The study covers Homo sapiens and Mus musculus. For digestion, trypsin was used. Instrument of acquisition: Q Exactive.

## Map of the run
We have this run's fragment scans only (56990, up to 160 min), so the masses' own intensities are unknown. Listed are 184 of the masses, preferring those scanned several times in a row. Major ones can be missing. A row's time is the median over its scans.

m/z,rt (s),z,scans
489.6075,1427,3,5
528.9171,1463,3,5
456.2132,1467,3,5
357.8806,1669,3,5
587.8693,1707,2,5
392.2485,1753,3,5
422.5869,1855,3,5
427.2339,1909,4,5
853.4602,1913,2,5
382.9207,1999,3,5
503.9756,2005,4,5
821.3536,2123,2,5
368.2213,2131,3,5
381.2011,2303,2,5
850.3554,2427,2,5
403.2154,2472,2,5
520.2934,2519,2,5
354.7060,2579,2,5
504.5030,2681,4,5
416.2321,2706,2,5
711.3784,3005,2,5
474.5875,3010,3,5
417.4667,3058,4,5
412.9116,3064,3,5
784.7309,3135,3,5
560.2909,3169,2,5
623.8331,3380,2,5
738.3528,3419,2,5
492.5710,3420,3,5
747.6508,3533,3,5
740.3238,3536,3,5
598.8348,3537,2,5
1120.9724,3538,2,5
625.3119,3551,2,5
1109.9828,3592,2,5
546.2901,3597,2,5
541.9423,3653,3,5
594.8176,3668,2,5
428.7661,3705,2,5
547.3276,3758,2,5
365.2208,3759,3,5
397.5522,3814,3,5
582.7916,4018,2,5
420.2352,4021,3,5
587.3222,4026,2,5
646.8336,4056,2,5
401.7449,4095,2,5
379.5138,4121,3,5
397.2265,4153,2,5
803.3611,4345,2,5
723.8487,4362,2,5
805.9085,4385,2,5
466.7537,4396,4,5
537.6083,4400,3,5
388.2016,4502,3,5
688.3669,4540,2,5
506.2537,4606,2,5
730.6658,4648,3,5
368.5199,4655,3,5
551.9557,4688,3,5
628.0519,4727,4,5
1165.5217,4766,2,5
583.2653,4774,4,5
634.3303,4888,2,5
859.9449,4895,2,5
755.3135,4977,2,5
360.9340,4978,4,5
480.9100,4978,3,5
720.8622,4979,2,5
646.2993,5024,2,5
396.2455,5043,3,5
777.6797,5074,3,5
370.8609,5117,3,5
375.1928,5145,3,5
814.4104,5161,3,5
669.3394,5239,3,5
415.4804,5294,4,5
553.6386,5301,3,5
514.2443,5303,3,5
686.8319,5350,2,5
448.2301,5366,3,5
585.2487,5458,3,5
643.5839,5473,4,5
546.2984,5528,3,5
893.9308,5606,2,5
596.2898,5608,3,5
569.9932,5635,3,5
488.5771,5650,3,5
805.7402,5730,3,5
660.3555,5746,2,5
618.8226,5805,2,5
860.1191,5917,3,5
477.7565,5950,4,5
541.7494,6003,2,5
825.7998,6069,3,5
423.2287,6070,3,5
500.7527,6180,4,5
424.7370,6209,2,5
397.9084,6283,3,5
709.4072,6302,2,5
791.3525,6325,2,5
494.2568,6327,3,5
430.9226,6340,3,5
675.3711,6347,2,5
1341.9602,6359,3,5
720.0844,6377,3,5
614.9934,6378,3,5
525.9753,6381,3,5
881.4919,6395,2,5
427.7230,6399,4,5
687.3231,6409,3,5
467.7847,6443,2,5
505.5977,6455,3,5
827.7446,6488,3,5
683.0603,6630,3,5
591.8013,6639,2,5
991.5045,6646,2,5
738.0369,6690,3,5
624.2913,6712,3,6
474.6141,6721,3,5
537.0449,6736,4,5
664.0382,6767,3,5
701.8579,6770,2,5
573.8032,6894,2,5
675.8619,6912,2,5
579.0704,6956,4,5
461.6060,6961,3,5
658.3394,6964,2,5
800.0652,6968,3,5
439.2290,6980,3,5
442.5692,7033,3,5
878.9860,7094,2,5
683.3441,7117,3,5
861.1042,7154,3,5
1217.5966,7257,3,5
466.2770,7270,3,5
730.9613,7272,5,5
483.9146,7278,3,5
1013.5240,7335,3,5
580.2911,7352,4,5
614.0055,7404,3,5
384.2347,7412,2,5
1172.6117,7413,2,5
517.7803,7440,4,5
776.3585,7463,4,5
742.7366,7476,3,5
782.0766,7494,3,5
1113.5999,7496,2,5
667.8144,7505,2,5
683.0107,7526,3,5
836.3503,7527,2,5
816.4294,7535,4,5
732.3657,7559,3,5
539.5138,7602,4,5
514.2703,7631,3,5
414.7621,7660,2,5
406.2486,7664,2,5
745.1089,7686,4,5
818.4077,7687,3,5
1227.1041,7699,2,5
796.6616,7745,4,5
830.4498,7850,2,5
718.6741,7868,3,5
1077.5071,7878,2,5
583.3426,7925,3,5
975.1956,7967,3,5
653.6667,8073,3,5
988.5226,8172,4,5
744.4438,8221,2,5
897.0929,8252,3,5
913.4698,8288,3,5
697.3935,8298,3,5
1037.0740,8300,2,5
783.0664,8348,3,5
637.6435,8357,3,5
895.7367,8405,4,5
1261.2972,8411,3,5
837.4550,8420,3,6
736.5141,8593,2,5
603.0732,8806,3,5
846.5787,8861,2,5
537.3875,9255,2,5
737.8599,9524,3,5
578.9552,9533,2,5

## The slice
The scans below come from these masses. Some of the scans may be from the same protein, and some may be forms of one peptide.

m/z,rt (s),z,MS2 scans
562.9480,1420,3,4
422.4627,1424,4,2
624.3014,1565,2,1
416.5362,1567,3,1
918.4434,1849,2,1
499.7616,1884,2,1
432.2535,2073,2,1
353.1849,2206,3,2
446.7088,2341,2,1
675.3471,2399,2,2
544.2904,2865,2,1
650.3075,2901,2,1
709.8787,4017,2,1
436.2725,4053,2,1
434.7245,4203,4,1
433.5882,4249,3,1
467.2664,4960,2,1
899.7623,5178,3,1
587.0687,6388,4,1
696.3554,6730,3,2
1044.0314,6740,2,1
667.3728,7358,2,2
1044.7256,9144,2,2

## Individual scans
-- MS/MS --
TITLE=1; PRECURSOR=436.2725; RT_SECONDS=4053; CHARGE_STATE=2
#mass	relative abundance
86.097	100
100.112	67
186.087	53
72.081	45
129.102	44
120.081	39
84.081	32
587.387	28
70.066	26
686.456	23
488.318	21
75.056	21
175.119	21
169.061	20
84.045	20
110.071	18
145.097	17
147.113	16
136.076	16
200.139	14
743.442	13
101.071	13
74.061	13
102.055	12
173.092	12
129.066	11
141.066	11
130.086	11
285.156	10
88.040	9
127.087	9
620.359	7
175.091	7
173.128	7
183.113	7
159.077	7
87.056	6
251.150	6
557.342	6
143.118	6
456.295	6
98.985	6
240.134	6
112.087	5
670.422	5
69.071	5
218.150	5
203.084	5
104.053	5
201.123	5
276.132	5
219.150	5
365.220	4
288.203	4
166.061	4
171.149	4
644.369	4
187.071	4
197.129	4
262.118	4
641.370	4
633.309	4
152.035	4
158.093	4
Annotated peaks:
imm(V): 72.081
imm(Q-NH3): 84.045
imm(L/I): 86.097
imm(Q): 101.071
imm(R-NH3): 112.087
a_2: 158.093
b_2-NH3: 169.061
y_1: 175.119
b_2: 186.087
b_3: 285.156
y_2: 288.203
y_4: 488.318
y_5: 587.387
y_6: 686.456
Candidate: GQVVSLIR
Reliability: 99%
Source protein: Calpain-1 catalytic subunit (CAPN1, P07384)

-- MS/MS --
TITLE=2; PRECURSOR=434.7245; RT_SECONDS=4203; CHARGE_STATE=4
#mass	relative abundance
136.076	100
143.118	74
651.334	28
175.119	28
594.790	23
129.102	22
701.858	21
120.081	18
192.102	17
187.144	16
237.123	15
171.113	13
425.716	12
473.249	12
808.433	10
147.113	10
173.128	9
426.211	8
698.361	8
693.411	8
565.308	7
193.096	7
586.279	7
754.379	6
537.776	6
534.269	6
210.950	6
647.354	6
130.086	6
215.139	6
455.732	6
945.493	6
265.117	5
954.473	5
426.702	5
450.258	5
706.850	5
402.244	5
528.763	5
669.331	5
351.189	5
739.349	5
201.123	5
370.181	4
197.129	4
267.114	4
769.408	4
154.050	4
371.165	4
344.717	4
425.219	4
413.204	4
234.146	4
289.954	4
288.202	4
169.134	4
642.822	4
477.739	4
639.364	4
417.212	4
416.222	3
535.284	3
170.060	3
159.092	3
Annotated peaks:
imm(Y): 136.076
a_2: 143.118
b_2: 171.113
y_1: 175.119
int TL-CO: 187.144
int TL-H2O: 197.129
int TL: 215.139
int YT-CO: 237.123
int YT: 265.117
y_2: 288.202
y_3: 402.244
b_4-H2O: 417.212
y_7(2+): 473.249
y_8-H2O(2+): 528.763
y_8(2+): 537.776
y_4: 565.308
y_9(2+): 594.790
y_10-NH3(2+): 642.822
y_10(2+): 651.334
y_5: 693.411
y_11(2+): 701.858
y_6: 808.433
y_7: 945.493
Candidate: GIYTLNEHDKYNIR
Reliability: 99%
Source protein: Protein FAM83B (FAM83B, Q5T0W9)

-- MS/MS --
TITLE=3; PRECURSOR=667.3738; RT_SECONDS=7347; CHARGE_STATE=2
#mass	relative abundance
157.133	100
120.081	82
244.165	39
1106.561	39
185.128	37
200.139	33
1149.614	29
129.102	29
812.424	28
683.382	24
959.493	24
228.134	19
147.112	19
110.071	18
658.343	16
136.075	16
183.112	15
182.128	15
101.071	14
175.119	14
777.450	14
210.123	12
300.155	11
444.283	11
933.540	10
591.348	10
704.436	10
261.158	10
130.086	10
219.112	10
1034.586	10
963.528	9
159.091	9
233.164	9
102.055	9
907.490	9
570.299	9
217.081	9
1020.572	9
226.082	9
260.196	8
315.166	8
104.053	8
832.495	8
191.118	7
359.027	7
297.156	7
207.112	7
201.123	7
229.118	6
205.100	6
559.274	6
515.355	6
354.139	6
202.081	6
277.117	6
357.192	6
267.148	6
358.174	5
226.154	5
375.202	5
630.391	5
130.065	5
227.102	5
Annotated peaks:
imm(Q): 101.071
imm(F): 120.081
y_1-H2O: 129.102
y_1-NH3: 130.086
y_1: 147.112
a_2: 157.133
int SL-H2O: 183.112
b_2: 185.128
int SL: 201.123
int DT: 217.081
y_2-H2O: 226.154
int ID: 229.118
int LF-CO: 233.164
y_2: 244.165
int LF: 261.158
b_3: 300.155
y_4: 444.283
y_5: 591.348
y_6: 704.436
y_7: 832.495
y_8: 933.540
y_9: 1034.586
y_10: 1149.614
Candidate: AIDTTQLFSLPK
Reliability: 99%
Source protein: Phosphoenolpyruvate carboxykinase [GTP], mitochondrial (PCK2, Q16822)

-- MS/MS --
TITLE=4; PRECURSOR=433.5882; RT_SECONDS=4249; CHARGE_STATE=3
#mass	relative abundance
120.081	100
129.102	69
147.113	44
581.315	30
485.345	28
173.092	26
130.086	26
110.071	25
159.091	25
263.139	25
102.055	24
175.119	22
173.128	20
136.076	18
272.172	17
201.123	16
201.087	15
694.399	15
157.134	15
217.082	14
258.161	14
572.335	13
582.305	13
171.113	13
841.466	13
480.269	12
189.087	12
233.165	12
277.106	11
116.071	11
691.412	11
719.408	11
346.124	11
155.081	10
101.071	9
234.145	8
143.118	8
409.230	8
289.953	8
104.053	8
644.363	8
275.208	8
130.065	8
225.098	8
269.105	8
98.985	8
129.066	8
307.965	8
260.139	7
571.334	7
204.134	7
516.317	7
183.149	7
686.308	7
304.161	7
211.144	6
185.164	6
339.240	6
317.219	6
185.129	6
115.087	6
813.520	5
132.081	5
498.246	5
Annotated peaks:
imm(Q): 101.071
imm(E): 102.055
y_1-H2O: 129.102
y_1-NH3: 130.086
y_1: 147.113
imm(W): 159.091
a_2: 173.092
b_2: 201.087
y_2: 275.208
y_4: 485.345
y_7: 813.520
Candidate: AEWVQTVPLKK
Reliability: 99%
Source protein: Serine/threonine-protein kinase MRCK gamma (CDC42BPG, Q6DT37)

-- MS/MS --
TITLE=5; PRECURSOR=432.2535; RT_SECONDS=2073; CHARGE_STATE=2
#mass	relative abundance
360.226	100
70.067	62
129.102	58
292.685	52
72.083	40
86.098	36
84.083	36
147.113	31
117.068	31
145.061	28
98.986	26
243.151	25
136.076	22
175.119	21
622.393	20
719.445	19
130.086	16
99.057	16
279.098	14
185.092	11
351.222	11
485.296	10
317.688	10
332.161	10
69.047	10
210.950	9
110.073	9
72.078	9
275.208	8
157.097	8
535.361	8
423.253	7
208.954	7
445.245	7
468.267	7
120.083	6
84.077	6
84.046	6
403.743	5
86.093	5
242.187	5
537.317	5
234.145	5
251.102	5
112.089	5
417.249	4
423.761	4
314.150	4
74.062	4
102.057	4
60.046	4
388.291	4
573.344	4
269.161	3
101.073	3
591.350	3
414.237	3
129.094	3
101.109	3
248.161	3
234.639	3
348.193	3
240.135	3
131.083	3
Annotated peaks:
imm(P): 70.067
imm(L/I): 86.098
a_2: 117.068
imm(F): 120.083
y_1-H2O: 129.102
y_1-NH3: 130.086
b_2: 145.061
y_1: 147.113
int SP-CO: 157.097
int SP: 185.092
int LK: 242.187
y_2: 275.208
int PSF-H2O: 314.150
int PSF: 332.161
int SFL: 348.193
y_6-H2O(2+): 351.222
y_6(2+): 360.226
y_3: 388.291
y_7(2+): 403.743
p-H2O(2+): 423.253
int PSFL: 445.245
y_4: 535.361
int PSFLK: 573.344
y_5: 622.393
y_6: 719.445
Candidate: GSPSFLKK
Reliability: 99%
Source protein: Protein FAM83B (FAM83B, Q5T0W9)

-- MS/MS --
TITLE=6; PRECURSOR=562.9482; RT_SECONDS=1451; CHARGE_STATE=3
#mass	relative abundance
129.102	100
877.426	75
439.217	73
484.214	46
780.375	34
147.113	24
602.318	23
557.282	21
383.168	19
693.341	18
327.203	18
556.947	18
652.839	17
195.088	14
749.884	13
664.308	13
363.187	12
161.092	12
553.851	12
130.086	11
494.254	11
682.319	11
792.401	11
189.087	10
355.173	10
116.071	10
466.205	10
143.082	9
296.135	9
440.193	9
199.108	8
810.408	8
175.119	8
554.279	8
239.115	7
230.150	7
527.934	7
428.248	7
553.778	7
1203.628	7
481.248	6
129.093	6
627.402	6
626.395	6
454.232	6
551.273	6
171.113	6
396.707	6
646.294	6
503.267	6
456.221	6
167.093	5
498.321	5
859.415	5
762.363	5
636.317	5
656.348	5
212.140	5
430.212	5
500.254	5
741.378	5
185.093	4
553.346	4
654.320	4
Annotated peaks:
y_1-H2O: 129.102
y_1-NH3: 130.086
y_1: 147.113
a_2: 161.092
int GH-CO: 167.093
int TP-CO: 171.113
int PS: 185.093
b_2: 189.087
int GH: 195.088
int TP: 199.108
int TK-H2O: 212.140
int TK: 230.150
int HT: 239.115
int TGH: 296.135
int PTK: 327.203
a_4: 355.173
y_3: 363.187
b_4: 383.168
b_8-H2O(2+): 396.707
int TPTK: 428.248
y_9-H2O(2+): 430.212
y_9(2+): 439.217
b_9(2+): 454.232
a_5: 456.221
b_5-H2O: 466.205
y_14(3+): 481.248
b_5: 484.214
y_10-H2O(2+): 494.254
y_15(3+): 500.254
y_10(2+): 503.267
p-H2O(3+): 556.947
p-H2O(3+) isotope: 557.282
y_12(2+): 602.318
y_6: 636.317
y_13(2+): 652.839
b_14-NH3(2+): 654.320
b_7-H2O: 664.308
b_7: 682.319
y_7: 693.341
y_15(2+): 749.884
y_8-H2O: 762.363
y_8: 780.375
b_8-H2O: 792.401
b_8: 810.408
y_9-H2O: 859.415
y_9: 877.426
y_12: 1203.628
Candidate: STGHTPTKPSGSSVSEK
Reliability: 99%
Source protein: Nuclear receptor coactivator 7 (NCOA7, Q8NI08)

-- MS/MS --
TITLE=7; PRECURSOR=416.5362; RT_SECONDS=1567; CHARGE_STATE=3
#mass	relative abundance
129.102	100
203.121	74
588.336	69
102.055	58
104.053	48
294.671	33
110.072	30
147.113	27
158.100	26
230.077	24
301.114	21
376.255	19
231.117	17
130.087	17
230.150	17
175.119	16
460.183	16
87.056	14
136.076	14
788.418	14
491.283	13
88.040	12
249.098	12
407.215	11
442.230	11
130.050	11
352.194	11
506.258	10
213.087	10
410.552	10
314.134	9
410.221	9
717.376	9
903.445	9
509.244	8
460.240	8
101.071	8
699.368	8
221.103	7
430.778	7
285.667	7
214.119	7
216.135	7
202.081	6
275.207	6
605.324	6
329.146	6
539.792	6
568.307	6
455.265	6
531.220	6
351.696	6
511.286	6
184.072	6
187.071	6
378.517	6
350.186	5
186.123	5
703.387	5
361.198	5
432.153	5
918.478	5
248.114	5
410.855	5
Annotated peaks:
imm(N): 87.056
imm(D): 88.040
imm(E): 102.055
imm(M): 104.053
y_1-H2O: 129.102
y_1-NH3: 130.087
y_1: 147.113
int VN-CO: 186.123
int DA: 187.071
int ND-CO: 202.081
a_2: 203.121
int PD: 213.087
int VN: 214.119
int ND: 230.077
int TK: 230.150
b_2: 231.117
y_2: 275.207
y_5-H2O(2+): 285.667
y_5(2+): 294.671
int NDA: 301.114
int PDT: 314.134
int VND: 329.146
y_6-H2O(2+): 350.186
y_3: 376.255
p-NH3(3+): 410.855
int PDTK: 442.230
b_4: 460.183
y_4: 491.283
y_9(2+): 509.244
b_5: 531.220
y_5: 588.336
y_6-H2O: 699.368
y_6: 717.376
y_7: 788.418
y_8: 903.445
Candidate: MVNDAEPDTKK
Reliability: 99%
Source protein: ATP-dependent RNA helicase DDX18 (DDX18, Q9NVP1)

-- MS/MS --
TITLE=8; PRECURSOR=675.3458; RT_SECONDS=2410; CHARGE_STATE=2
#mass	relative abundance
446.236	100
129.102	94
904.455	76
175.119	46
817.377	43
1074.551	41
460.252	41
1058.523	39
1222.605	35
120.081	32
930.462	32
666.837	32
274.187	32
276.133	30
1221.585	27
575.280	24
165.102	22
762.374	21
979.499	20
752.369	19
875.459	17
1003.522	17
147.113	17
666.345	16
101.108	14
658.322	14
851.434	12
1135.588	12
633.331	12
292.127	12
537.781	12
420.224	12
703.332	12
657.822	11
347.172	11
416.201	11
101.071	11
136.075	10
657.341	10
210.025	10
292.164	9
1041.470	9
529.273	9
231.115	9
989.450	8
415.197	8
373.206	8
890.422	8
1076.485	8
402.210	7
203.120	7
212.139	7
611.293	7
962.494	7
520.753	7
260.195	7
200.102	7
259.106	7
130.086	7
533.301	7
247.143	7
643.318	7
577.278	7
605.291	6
Annotated peaks:
imm(Q): 101.071
imm(K): 101.108
imm(F): 120.081
y_1: 175.119
b_2-NH3: 259.106
b_2: 276.133
b_3: 347.172
y_4-NH3: 529.273
y_9(2+): 537.781
y_5: 633.331
p-H2O(2+): 666.345
p-NH3(2+): 666.837
y_6: 762.374
y_7: 875.459
y_8: 1003.522
y_9: 1074.551
Candidate: FQAQLESEKNR
Reliability: 99%
Source protein: TATA element modulatory factor (TMF1, P82094)

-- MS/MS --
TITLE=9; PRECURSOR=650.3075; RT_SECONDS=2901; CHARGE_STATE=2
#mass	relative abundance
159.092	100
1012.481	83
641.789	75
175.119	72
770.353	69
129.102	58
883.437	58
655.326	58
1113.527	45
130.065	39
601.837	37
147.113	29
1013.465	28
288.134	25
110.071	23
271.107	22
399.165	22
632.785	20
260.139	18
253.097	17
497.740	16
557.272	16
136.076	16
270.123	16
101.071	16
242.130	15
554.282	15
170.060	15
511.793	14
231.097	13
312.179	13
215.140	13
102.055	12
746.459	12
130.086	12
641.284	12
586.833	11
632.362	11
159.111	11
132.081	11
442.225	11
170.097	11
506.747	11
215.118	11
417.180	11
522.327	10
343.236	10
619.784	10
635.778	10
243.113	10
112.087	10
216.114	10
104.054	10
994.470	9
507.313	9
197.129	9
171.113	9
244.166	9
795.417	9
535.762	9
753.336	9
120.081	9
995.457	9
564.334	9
Annotated peaks:
imm(Q): 101.071
imm(E): 102.055
imm(H): 110.071
imm(R-NH3): 112.087
imm(W): 159.092
y_1: 175.119
int TE: 231.097
a_2: 260.139
b_2-H2O: 270.123
b_2: 288.134
y_2: 312.179
b_3-H2O: 399.165
b_3: 417.180
y_7(2+): 442.225
y_8-H2O(2+): 497.740
y_8(2+): 506.747
y_4: 554.282
y_9(2+): 557.272
p-NH3(2+): 641.789
y_5: 655.326
y_6-NH3: 753.336
y_6: 770.353
y_7: 883.437
y_8-H2O: 994.470
y_8-NH3: 995.457
y_8: 1012.481
y_9: 1113.527
Candidate: WTELDTNQHR
Reliability: 99%
Source protein: Striatin-interacting protein 1 (STRIP1, Q5VSL9)

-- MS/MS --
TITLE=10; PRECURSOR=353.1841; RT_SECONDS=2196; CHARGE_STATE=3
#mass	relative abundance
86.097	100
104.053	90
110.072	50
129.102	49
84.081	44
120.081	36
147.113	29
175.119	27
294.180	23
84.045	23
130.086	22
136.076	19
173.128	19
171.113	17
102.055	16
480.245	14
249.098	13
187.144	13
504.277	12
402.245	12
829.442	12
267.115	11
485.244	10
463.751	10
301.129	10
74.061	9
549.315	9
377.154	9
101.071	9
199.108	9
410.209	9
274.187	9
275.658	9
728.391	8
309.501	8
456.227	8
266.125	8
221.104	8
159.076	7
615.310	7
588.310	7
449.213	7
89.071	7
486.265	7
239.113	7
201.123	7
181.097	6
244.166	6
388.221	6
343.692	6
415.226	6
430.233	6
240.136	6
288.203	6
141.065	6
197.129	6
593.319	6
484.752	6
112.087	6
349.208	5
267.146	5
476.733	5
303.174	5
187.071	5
Annotated peaks:
y_1(2+): 74.061
imm(E-H2O): 84.045
imm(K-NH3): 84.081
imm(L/I): 86.097
imm(E): 102.055
imm(M): 104.053
imm(H): 110.072
y_1-H2O: 129.102
y_1-NH3: 130.086
y_1: 147.113
y_8(3+): 309.501
y_3: 349.208
y_7(2+): 415.226
y_8(2+): 463.751
y_4: 486.265
y_5: 615.310
y_6: 728.391
y_7: 829.442
Candidate: MPTLEHTTK
Reliability: 99%
Source protein: Protein FAM83B (FAM83B, Q5T0W9)

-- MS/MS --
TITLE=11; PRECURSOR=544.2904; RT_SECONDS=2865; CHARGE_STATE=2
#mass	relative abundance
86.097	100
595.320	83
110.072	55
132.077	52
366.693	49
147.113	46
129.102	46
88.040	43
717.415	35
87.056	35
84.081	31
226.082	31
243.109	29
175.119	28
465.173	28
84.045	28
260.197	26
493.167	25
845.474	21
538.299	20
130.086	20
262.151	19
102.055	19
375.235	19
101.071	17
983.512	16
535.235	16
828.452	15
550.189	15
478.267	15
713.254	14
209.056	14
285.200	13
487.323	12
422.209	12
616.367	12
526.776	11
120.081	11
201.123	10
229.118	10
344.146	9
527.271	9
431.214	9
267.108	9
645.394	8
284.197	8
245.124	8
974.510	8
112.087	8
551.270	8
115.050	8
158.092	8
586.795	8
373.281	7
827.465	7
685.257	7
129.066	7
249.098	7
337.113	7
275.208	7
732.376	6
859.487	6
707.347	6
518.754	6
Annotated peaks:
imm(E-H2O): 84.045
imm(K-NH3): 84.081
imm(L/I): 86.097
a_1: 87.056
imm(Q): 101.071
imm(E): 102.055
y_1-H2O: 129.102
y_1-NH3: 130.086
y_1: 147.113
b_2-NH3: 226.082
b_2: 243.109
y_2: 260.197
y_3: 373.281
y_8-H2O(2+): 478.267
y_4: 487.323
y_5: 616.367
y_6: 717.415
y_7-H2O: 827.465
y_7-NH3: 828.452
y_7: 845.474
Candidate: NQQTENLLK
Reliability: 99%
Source protein: Protein FAM83B (FAM83B, Q5T0W9)

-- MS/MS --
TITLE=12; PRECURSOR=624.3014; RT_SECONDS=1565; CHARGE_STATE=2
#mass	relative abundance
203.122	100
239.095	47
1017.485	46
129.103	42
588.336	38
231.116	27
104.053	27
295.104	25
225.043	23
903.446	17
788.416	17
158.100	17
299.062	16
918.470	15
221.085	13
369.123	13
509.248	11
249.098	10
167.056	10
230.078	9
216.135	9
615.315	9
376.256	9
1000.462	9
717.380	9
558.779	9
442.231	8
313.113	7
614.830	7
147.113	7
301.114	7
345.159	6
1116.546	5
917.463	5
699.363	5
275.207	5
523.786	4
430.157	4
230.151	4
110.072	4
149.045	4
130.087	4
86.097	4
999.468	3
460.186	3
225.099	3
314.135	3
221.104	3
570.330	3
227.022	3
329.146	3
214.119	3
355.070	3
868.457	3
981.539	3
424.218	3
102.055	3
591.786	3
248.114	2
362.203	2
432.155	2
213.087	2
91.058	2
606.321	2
The same neutral mass as scan 7, in a different charge state and at about the same time. The peaks in common include that scan's y_1, y_2, y_3, y_5, y_6, y_7, y_8 and y_9(2+).
Annotated peaks:
imm(E): 102.055
imm(M): 104.053
y_1-H2O: 129.103
y_1-NH3: 130.087
y_1: 147.113
a_2: 203.122
int PD: 213.087
int VN: 214.119
int ND: 230.078
int TK: 230.151
b_2: 231.116
y_2: 275.207
int NDA: 301.114
int PDT: 314.135
int VND: 329.146
b_3: 345.159
y_3: 376.256
int NDAE: 430.157
int PDTK: 442.231
b_4: 460.186
y_9(2+): 509.248
y_10(2+): 558.779
y_5-H2O: 570.330
y_5: 588.336
y_6-H2O: 699.363
y_6: 717.380
y_7: 788.416
y_8: 903.446
y_9-H2O: 999.468
y_9-NH3: 1000.462
y_9: 1017.485
y_10: 1116.546
Candidate: MVNDAEPDTKK
Reliability: 99%
Source protein: ATP-dependent RNA helicase DDX18 (DDX18, Q9NVP1)

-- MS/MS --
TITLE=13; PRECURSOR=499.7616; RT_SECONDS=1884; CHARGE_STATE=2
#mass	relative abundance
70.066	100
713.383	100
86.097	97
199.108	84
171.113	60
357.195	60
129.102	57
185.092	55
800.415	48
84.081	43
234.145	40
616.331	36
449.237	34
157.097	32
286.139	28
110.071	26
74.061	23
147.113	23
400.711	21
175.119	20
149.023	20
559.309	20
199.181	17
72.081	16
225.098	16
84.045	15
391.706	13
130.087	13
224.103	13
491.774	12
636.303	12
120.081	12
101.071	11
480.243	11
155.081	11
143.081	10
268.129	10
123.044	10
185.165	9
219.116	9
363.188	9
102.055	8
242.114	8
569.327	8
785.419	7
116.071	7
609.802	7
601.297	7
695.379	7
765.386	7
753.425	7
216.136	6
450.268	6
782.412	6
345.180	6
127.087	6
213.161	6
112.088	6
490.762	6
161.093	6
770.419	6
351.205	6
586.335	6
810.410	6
Annotated peaks:
imm(P): 70.066
imm(V): 72.081
a_1: 74.061
imm(E-H2O): 84.045
imm(K-NH3): 84.081
imm(E): 102.055
int PG-CO: 127.087
y_1-H2O: 129.102
y_1-NH3: 130.087
y_1: 147.113
int PG: 155.081
int PS-CO: 157.097
a_2: 171.113
int PS: 185.092
b_2: 199.108
y_2-H2O: 216.136
int SPG-H2O: 224.103
y_2: 234.145
int SPG: 242.114
b_3-H2O: 268.129
b_3: 286.139
y_3-H2O: 345.180
int PGPV: 351.205
y_7(2+): 357.195
y_3: 363.188
y_8-H2O(2+): 391.706
y_8(2+): 400.711
y_9(2+): 449.237
int PGPVE: 480.243
y_5: 559.309
y_6: 616.331
y_7-H2O: 695.379
y_7: 713.383
y_8-H2O: 782.412
y_8: 800.415
Candidate: TPSPGPVESK
Reliability: 99%
Source protein: Protein FAM83B (FAM83B, Q5T0W9)

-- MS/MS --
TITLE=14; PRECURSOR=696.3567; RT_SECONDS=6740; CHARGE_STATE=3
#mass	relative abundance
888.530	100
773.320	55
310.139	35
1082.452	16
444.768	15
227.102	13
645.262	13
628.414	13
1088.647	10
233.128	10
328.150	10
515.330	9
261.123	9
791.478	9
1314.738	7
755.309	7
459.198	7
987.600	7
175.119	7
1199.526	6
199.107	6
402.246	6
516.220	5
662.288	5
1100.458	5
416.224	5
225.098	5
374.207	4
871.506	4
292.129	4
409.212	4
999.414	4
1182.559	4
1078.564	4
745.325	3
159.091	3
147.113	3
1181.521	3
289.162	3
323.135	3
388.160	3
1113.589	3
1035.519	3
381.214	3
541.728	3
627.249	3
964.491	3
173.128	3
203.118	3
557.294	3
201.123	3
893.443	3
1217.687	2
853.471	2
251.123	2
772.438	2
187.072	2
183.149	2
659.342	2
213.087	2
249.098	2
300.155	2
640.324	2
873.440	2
Annotated peaks:
int TV-CO: 173.128
y_1: 175.119
int GE: 187.072
int PE-CO: 199.107
int TV: 201.123
b_2: 225.098
int PE: 227.102
int PY-CO: 233.128
int PY: 261.123
y_2: 289.162
int YAG: 292.129
int PET-H2O: 310.139
b_6(2+): 323.135
int PET: 328.150
int PYL: 374.207
b_3: 388.160
y_3: 402.246
y_7(2+): 444.768
b_4: 459.198
y_4: 515.330
b_5: 516.220
b_10-H2O(2+): 541.728
b_6-H2O: 627.249
y_5: 628.414
b_6: 645.262
a_7: 745.325
b_7-H2O: 755.309
b_7: 773.320
y_6: 791.478
y_7-NH3: 871.506
y_7: 888.530
y_8: 987.600
b_9: 999.414
b_10-H2O: 1082.452
y_9: 1088.647
b_10: 1100.458
b_11-H2O: 1181.521
b_11: 1199.526
y_10: 1217.687
y_11: 1314.738
Candidate: HSYAGEQPETVPYLLLNR
Reliability: 99%
Source protein: Protein FAM83B (FAM83B, Q5T0W9)

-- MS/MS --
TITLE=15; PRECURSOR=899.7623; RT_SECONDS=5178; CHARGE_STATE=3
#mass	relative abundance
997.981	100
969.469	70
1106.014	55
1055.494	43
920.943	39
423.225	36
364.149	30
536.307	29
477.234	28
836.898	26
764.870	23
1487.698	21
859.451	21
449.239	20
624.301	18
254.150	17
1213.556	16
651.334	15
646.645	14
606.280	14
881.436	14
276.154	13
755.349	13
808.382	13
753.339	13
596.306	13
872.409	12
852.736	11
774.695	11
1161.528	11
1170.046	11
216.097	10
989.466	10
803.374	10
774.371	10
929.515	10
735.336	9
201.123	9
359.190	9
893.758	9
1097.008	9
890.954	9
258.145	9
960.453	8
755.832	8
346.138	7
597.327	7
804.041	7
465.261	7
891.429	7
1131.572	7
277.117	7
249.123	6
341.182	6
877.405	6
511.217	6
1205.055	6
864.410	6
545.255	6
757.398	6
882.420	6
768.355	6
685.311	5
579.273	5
Annotated peaks:
int SL: 201.123
int SQ: 216.097
b_3-H2O: 254.150
b_4-H2O: 341.182
b_4: 359.190
y_7(2+): 465.261
b_7-H2O: 685.311
y_13(2+): 764.870
y_14(2+): 808.382
y_15(2+): 836.898
y_16(2+): 872.409
p-H2O(3+): 893.758
y_17(2+): 920.943
y_7: 929.515
y_18-H2O(2+): 960.453
y_18(2+): 969.469
y_19-NH3(2+): 989.466
y_19(2+): 997.981
y_20(2+): 1055.494
y_21-H2O(2+): 1097.008
y_21(2+): 1106.014
y_9: 1131.572
y_22-NH3(2+): 1161.528
y_22(2+): 1170.046
y_23-NH3(2+): 1205.055
y_23(2+): 1213.556
Candidate: ASLSQTDGPPAGSPGQDSDLRQELDR
Reliability: 99%
Source protein: Serine/threonine-protein kinase MRCK gamma (CDC42BPG, Q6DT37)

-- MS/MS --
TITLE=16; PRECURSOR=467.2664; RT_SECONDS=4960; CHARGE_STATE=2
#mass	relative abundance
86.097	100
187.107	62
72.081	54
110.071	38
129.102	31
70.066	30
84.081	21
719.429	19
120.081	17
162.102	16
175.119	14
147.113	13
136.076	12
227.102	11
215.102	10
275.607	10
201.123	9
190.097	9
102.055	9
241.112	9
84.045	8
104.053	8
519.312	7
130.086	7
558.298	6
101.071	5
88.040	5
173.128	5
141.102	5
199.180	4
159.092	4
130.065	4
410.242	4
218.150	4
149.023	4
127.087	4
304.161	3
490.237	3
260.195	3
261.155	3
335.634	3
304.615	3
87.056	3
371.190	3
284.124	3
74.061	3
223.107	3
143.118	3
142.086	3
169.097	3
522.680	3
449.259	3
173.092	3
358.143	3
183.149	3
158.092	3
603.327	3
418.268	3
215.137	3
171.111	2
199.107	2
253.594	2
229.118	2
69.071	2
Annotated peaks:
imm(V): 72.081
imm(T): 74.061
imm(K-NH3): 84.081
imm(L/I): 86.097
a_1: 88.040
y_1-H2O: 129.102
y_1-NH3: 130.086
y_1: 147.113
a_2: 187.107
y_2-NH3: 201.123
b_2: 215.102
int LT: 215.137
y_2: 218.150
b_3-H2O: 284.124
y_4: 418.268
y_5: 519.312
y_7: 719.429
Candidate: DVSLTSLAK
Reliability: 98%
Source protein: Gem-associated protein 4 (GEMIN4, P57678)

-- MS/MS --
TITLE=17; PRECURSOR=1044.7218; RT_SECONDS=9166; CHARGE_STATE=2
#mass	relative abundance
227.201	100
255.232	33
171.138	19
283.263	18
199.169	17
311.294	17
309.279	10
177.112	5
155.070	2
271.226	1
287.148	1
Annotated peaks: none
Candidate: no confident match

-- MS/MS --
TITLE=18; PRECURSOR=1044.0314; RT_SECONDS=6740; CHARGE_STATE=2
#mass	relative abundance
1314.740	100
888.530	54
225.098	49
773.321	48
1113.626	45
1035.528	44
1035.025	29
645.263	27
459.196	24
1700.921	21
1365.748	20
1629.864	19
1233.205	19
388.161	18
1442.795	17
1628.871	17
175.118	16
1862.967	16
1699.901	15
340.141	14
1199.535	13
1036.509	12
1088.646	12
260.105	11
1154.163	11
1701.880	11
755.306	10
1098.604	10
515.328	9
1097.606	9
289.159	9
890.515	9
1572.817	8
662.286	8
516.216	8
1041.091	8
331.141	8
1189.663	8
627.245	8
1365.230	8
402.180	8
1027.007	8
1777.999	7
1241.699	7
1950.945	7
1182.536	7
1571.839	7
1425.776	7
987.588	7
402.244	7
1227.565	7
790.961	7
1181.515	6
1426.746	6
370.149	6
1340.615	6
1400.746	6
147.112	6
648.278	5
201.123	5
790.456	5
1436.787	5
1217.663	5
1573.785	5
Same neutral mass as scan 14, at another charge and at about the same time. Recurring here: that scan's y_1, y_2, y_3, y_4, y_7, y_8, y_9 and y_11.
Annotated peaks:
y_1: 175.118
int TV: 201.123
b_2: 225.098
y_2: 289.159
b_3-H2O: 370.149
b_3: 388.161
y_3: 402.244
b_4: 459.196
y_4: 515.328
b_5: 516.216
b_6-H2O: 627.245
b_6: 645.263
b_7-H2O: 755.306
b_7: 773.321
y_7: 888.530
y_8: 987.588
p-H2O(2+): 1035.025
p-NH3(2+): 1035.528
y_9: 1088.646
b_11-H2O: 1181.515
b_11: 1199.535
y_11: 1314.740
y_12-NH3: 1425.776
y_12: 1442.795
y_13: 1571.839
y_14: 1628.871
y_14 isotope: 1629.864
y_15: 1699.901
y_16: 1862.967
Candidate: HSYAGEQPETVPYLLLNR
Reliability: 99%
Source protein: Protein FAM83B (FAM83B, Q5T0W9)

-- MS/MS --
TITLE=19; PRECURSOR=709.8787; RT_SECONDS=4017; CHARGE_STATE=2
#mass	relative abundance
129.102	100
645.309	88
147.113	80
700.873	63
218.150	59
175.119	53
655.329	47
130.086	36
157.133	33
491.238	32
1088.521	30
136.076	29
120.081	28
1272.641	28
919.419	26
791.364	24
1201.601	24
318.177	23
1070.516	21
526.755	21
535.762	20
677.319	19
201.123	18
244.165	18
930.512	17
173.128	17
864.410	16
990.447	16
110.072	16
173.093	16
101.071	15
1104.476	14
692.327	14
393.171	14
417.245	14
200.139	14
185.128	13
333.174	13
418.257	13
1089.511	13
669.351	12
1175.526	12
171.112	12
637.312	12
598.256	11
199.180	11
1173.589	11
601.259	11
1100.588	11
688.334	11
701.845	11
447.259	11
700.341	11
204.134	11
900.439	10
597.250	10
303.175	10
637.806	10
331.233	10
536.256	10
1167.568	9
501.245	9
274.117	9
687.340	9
Annotated peaks:
y_1-H2O: 129.102
y_1-NH3: 130.086
y_1: 147.113
a_2: 173.093
y_2-H2O: 200.139
y_2-NH3: 201.123
y_2: 218.150
y_3: 331.233
b_9(2+): 501.245
b_10-H2O(2+): 535.762
b_10-NH3(2+): 536.256
b_5: 601.259
p-H2O(2+): 700.873
b_8: 900.439
b_10-H2O: 1070.516
b_10: 1088.521
b_11: 1201.601
b_12: 1272.641
Candidate: EAERDVSLTSLAK
Reliability: 99%
Source protein: Gem-associated protein 4 (GEMIN4, P57678)
Another precursor seems to contribute: LSNNAQNWGMQR (2+), giving y_1 175.119, y_2 303.175, y_4 491.238, y_5 677.319, y_6 791.364, y_7 919.419

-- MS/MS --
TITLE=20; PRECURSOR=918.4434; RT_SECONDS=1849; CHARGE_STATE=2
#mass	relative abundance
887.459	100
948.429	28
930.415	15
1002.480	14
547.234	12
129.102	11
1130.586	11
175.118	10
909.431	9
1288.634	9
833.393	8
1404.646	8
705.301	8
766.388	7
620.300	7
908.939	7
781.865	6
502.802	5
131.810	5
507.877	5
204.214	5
Annotated peaks:
y_1: 175.118
b_5: 547.234
y_6: 620.300
b_7: 705.301
y_15(2+): 766.388
b_8: 833.393
y_9: 887.459
p-H2O(2+): 908.939
p-NH3(2+): 909.431
b_9-H2O: 930.415
b_9: 948.429
y_10: 1002.480
y_11: 1130.586
y_13: 1288.634
Candidate: SSEKDSAKDPGISGEATR picked at isotope +1
Reliability: 90%
Source protein: Serine/threonine-protein kinase MRCK gamma (CDC42BPG, Q6DT37)

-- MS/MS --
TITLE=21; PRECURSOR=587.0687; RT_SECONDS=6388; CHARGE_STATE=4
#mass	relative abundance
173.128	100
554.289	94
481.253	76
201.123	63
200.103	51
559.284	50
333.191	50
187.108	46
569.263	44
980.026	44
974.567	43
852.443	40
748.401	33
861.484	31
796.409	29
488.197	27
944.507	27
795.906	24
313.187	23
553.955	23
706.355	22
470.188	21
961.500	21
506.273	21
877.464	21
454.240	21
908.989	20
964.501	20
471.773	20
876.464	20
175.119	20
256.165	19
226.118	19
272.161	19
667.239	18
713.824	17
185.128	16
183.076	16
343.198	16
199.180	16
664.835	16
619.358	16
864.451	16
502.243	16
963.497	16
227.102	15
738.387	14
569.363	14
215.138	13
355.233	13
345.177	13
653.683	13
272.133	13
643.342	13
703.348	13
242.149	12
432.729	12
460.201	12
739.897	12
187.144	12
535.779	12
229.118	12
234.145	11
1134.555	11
Annotated peaks:
b_2: 187.108
y_4-NH3(2+): 201.123
y_2: 234.145
int IAA: 256.165
int SIA: 272.161
int SIAA: 343.198
b_18(3+): 643.342
y_18(3+): 653.683
y_13(2+): 738.387
y_14(2+): 795.906
y_14(2+) isotope: 796.409
y_15(2+): 852.443
y_8: 876.464
y_8 isotope: 877.464
y_16(2+): 908.989
y_17(2+): 944.507
b_18(2+): 964.501
y_18(2+): 980.026
y_10: 1134.555
Candidate: SVSIAALLDVNKEESNKELASK
Reliability: 99%
Source protein: Protein FAM83B (FAM83B, Q5T0W9)

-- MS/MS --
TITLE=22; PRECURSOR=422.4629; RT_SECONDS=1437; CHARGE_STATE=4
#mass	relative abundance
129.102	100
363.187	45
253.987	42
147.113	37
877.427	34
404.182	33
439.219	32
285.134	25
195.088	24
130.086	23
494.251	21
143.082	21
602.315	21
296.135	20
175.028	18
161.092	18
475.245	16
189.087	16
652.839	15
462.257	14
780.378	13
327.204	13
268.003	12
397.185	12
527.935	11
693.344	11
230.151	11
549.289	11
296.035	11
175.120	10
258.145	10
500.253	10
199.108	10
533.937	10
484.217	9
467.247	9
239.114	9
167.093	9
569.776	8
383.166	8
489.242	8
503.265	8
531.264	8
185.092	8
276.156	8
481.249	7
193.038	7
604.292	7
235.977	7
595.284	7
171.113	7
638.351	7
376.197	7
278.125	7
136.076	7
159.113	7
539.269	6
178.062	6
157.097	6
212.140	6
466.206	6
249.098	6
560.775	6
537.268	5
The same neutral mass as scan 6, in a different charge state and at about the same time. Recurring here: that scan's y_8, y_9, y_9(2+), y_10(2+), y_12(2+), y_13(2+), y_14(3+) and y_15(3+).
Annotated peaks:
y_1-H2O: 129.102
y_1-NH3: 130.086
y_1: 147.113
int PS-CO: 157.097
a_2: 161.092
int GH-CO: 167.093
int TP-CO: 171.113
int PS: 185.092
b_2: 189.087
int GH: 195.088
int TP: 199.108
int TK-H2O: 212.140
int TK: 230.151
int HT: 239.114
y_2-H2O: 258.145
y_2: 276.156
int TGH-H2O: 278.125
int TGH: 296.135
int PTK: 327.204
y_3: 363.187
b_4: 383.166
int TGHT: 397.185
y_9(2+): 439.219
y_4: 462.257
b_5-H2O: 466.206
y_14(3+): 481.249
b_5: 484.217
b_10-NH3(2+): 489.242
y_15(3+): 500.253
y_10(2+): 503.265
y_16(3+): 533.937
y_5: 549.289
b_12-H2O(2+): 560.775
b_12(2+): 569.776
y_12(2+): 602.315
b_13-H2O(2+): 604.292
y_13(2+): 652.839
y_7: 693.344
y_8: 780.378
y_9: 877.427
Candidate: STGHTPTKPSGSSVSEK
Reliability: 99%
Source protein: Nuclear receptor coactivator 7 (NCOA7, Q8NI08)

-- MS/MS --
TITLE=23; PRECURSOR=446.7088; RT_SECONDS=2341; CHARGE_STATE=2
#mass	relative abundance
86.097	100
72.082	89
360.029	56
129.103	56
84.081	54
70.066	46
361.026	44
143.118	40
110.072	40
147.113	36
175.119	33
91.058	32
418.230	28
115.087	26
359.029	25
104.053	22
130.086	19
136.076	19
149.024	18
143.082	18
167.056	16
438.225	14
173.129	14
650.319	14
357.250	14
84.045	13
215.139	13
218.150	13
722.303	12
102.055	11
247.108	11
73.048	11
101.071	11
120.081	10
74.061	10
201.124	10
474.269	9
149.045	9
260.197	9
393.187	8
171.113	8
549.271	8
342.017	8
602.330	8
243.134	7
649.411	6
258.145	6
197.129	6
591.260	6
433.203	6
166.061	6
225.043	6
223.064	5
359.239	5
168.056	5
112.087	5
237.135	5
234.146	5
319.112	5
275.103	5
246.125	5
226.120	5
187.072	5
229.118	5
Annotated peaks:
imm(E-H2O): 84.045
imm(K-NH3): 84.081
imm(L/I): 86.097
imm(E): 102.055
imm(M): 104.053
y_1-H2O: 129.103
y_1-NH3: 130.086
a_2: 143.118
y_1: 147.113
b_2: 171.113
y_2-H2O: 258.145
y_5: 591.260
y_6: 722.303
Candidate: GLMEEGEK
Reliability: 90%
Source protein: TATA element modulatory factor (TMF1, P82094)

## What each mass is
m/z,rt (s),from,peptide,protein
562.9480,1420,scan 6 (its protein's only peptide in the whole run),STGHTPTKPSGSSVSEK,NCOA7 (rests on one peptide)
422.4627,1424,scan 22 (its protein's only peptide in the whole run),STGHTPTKPSGSSVSEK,NCOA7 (rests on one peptide)
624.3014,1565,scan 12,MVNDAEPDTKK,DDX18
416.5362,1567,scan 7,MVNDAEPDTKK,DDX18
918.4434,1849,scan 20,SSEKDSAKDPGISGEATR picked at isotope +1,CDC42BPG
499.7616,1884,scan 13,TPSPGPVESK,FAM83B
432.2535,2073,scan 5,GSPSFLKK,FAM83B
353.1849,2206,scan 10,MPTLEHTTK,FAM83B
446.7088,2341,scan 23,GLMEEGEK,TMF1
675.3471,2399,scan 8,FQAQLESEKNR,TMF1
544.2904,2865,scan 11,NQQTENLLK,FAM83B
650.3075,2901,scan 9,WTELDTNQHR,STRIP1
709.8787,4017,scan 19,EAERDVSLTSLAK,GEMIN4
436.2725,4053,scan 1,GQVVSLIR,CAPN1
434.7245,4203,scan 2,GIYTLNEHDKYNIR,FAM83B
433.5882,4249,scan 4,AEWVQTVPLKK,CDC42BPG
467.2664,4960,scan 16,DVSLTSLAK,GEMIN4
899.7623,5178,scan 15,ASLSQTDGPPAGSPGQDSDLRQELDR,CDC42BPG
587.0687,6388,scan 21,SVSIAALLDVNKEESNKELASK,FAM83B
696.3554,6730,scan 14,HSYAGEQPETVPYLLLNR,FAM83B
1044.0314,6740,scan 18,HSYAGEQPETVPYLLLNR,FAM83B
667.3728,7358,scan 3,AIDTTQLFSLPK,PCK2
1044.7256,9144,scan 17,unlabelled,-

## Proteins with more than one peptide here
- Scans 2, 5, 10, 11, 13, 14, 18 and 21: 7 peptides of Protein FAM83B (FAM83B, Q5T0W9). These scans cover residues 341-354, 387-404, 481-489, 653-661, 737-758, 763-770 and 867-876 of its 1011 residues.
- Scans 4, 15 and 20: 3 peptides of Serine/threonine-protein kinase MRCK gamma (CDC42BPG, Q6DT37). These scans cover residues 468-493, 820-837 and 1345-1355 of its 1551 residues.
- Scans 8 and 23: 2 peptides of TATA element modulatory factor (TMF1, P82094). These scans cover residues 557-564 and 845-855 of its 1093 residues.
- Scans 16 and 19: 2 peptides of Gem-associated protein 4 (GEMIN4, P57678). These scans cover residues 295-307 of its 1058 residues.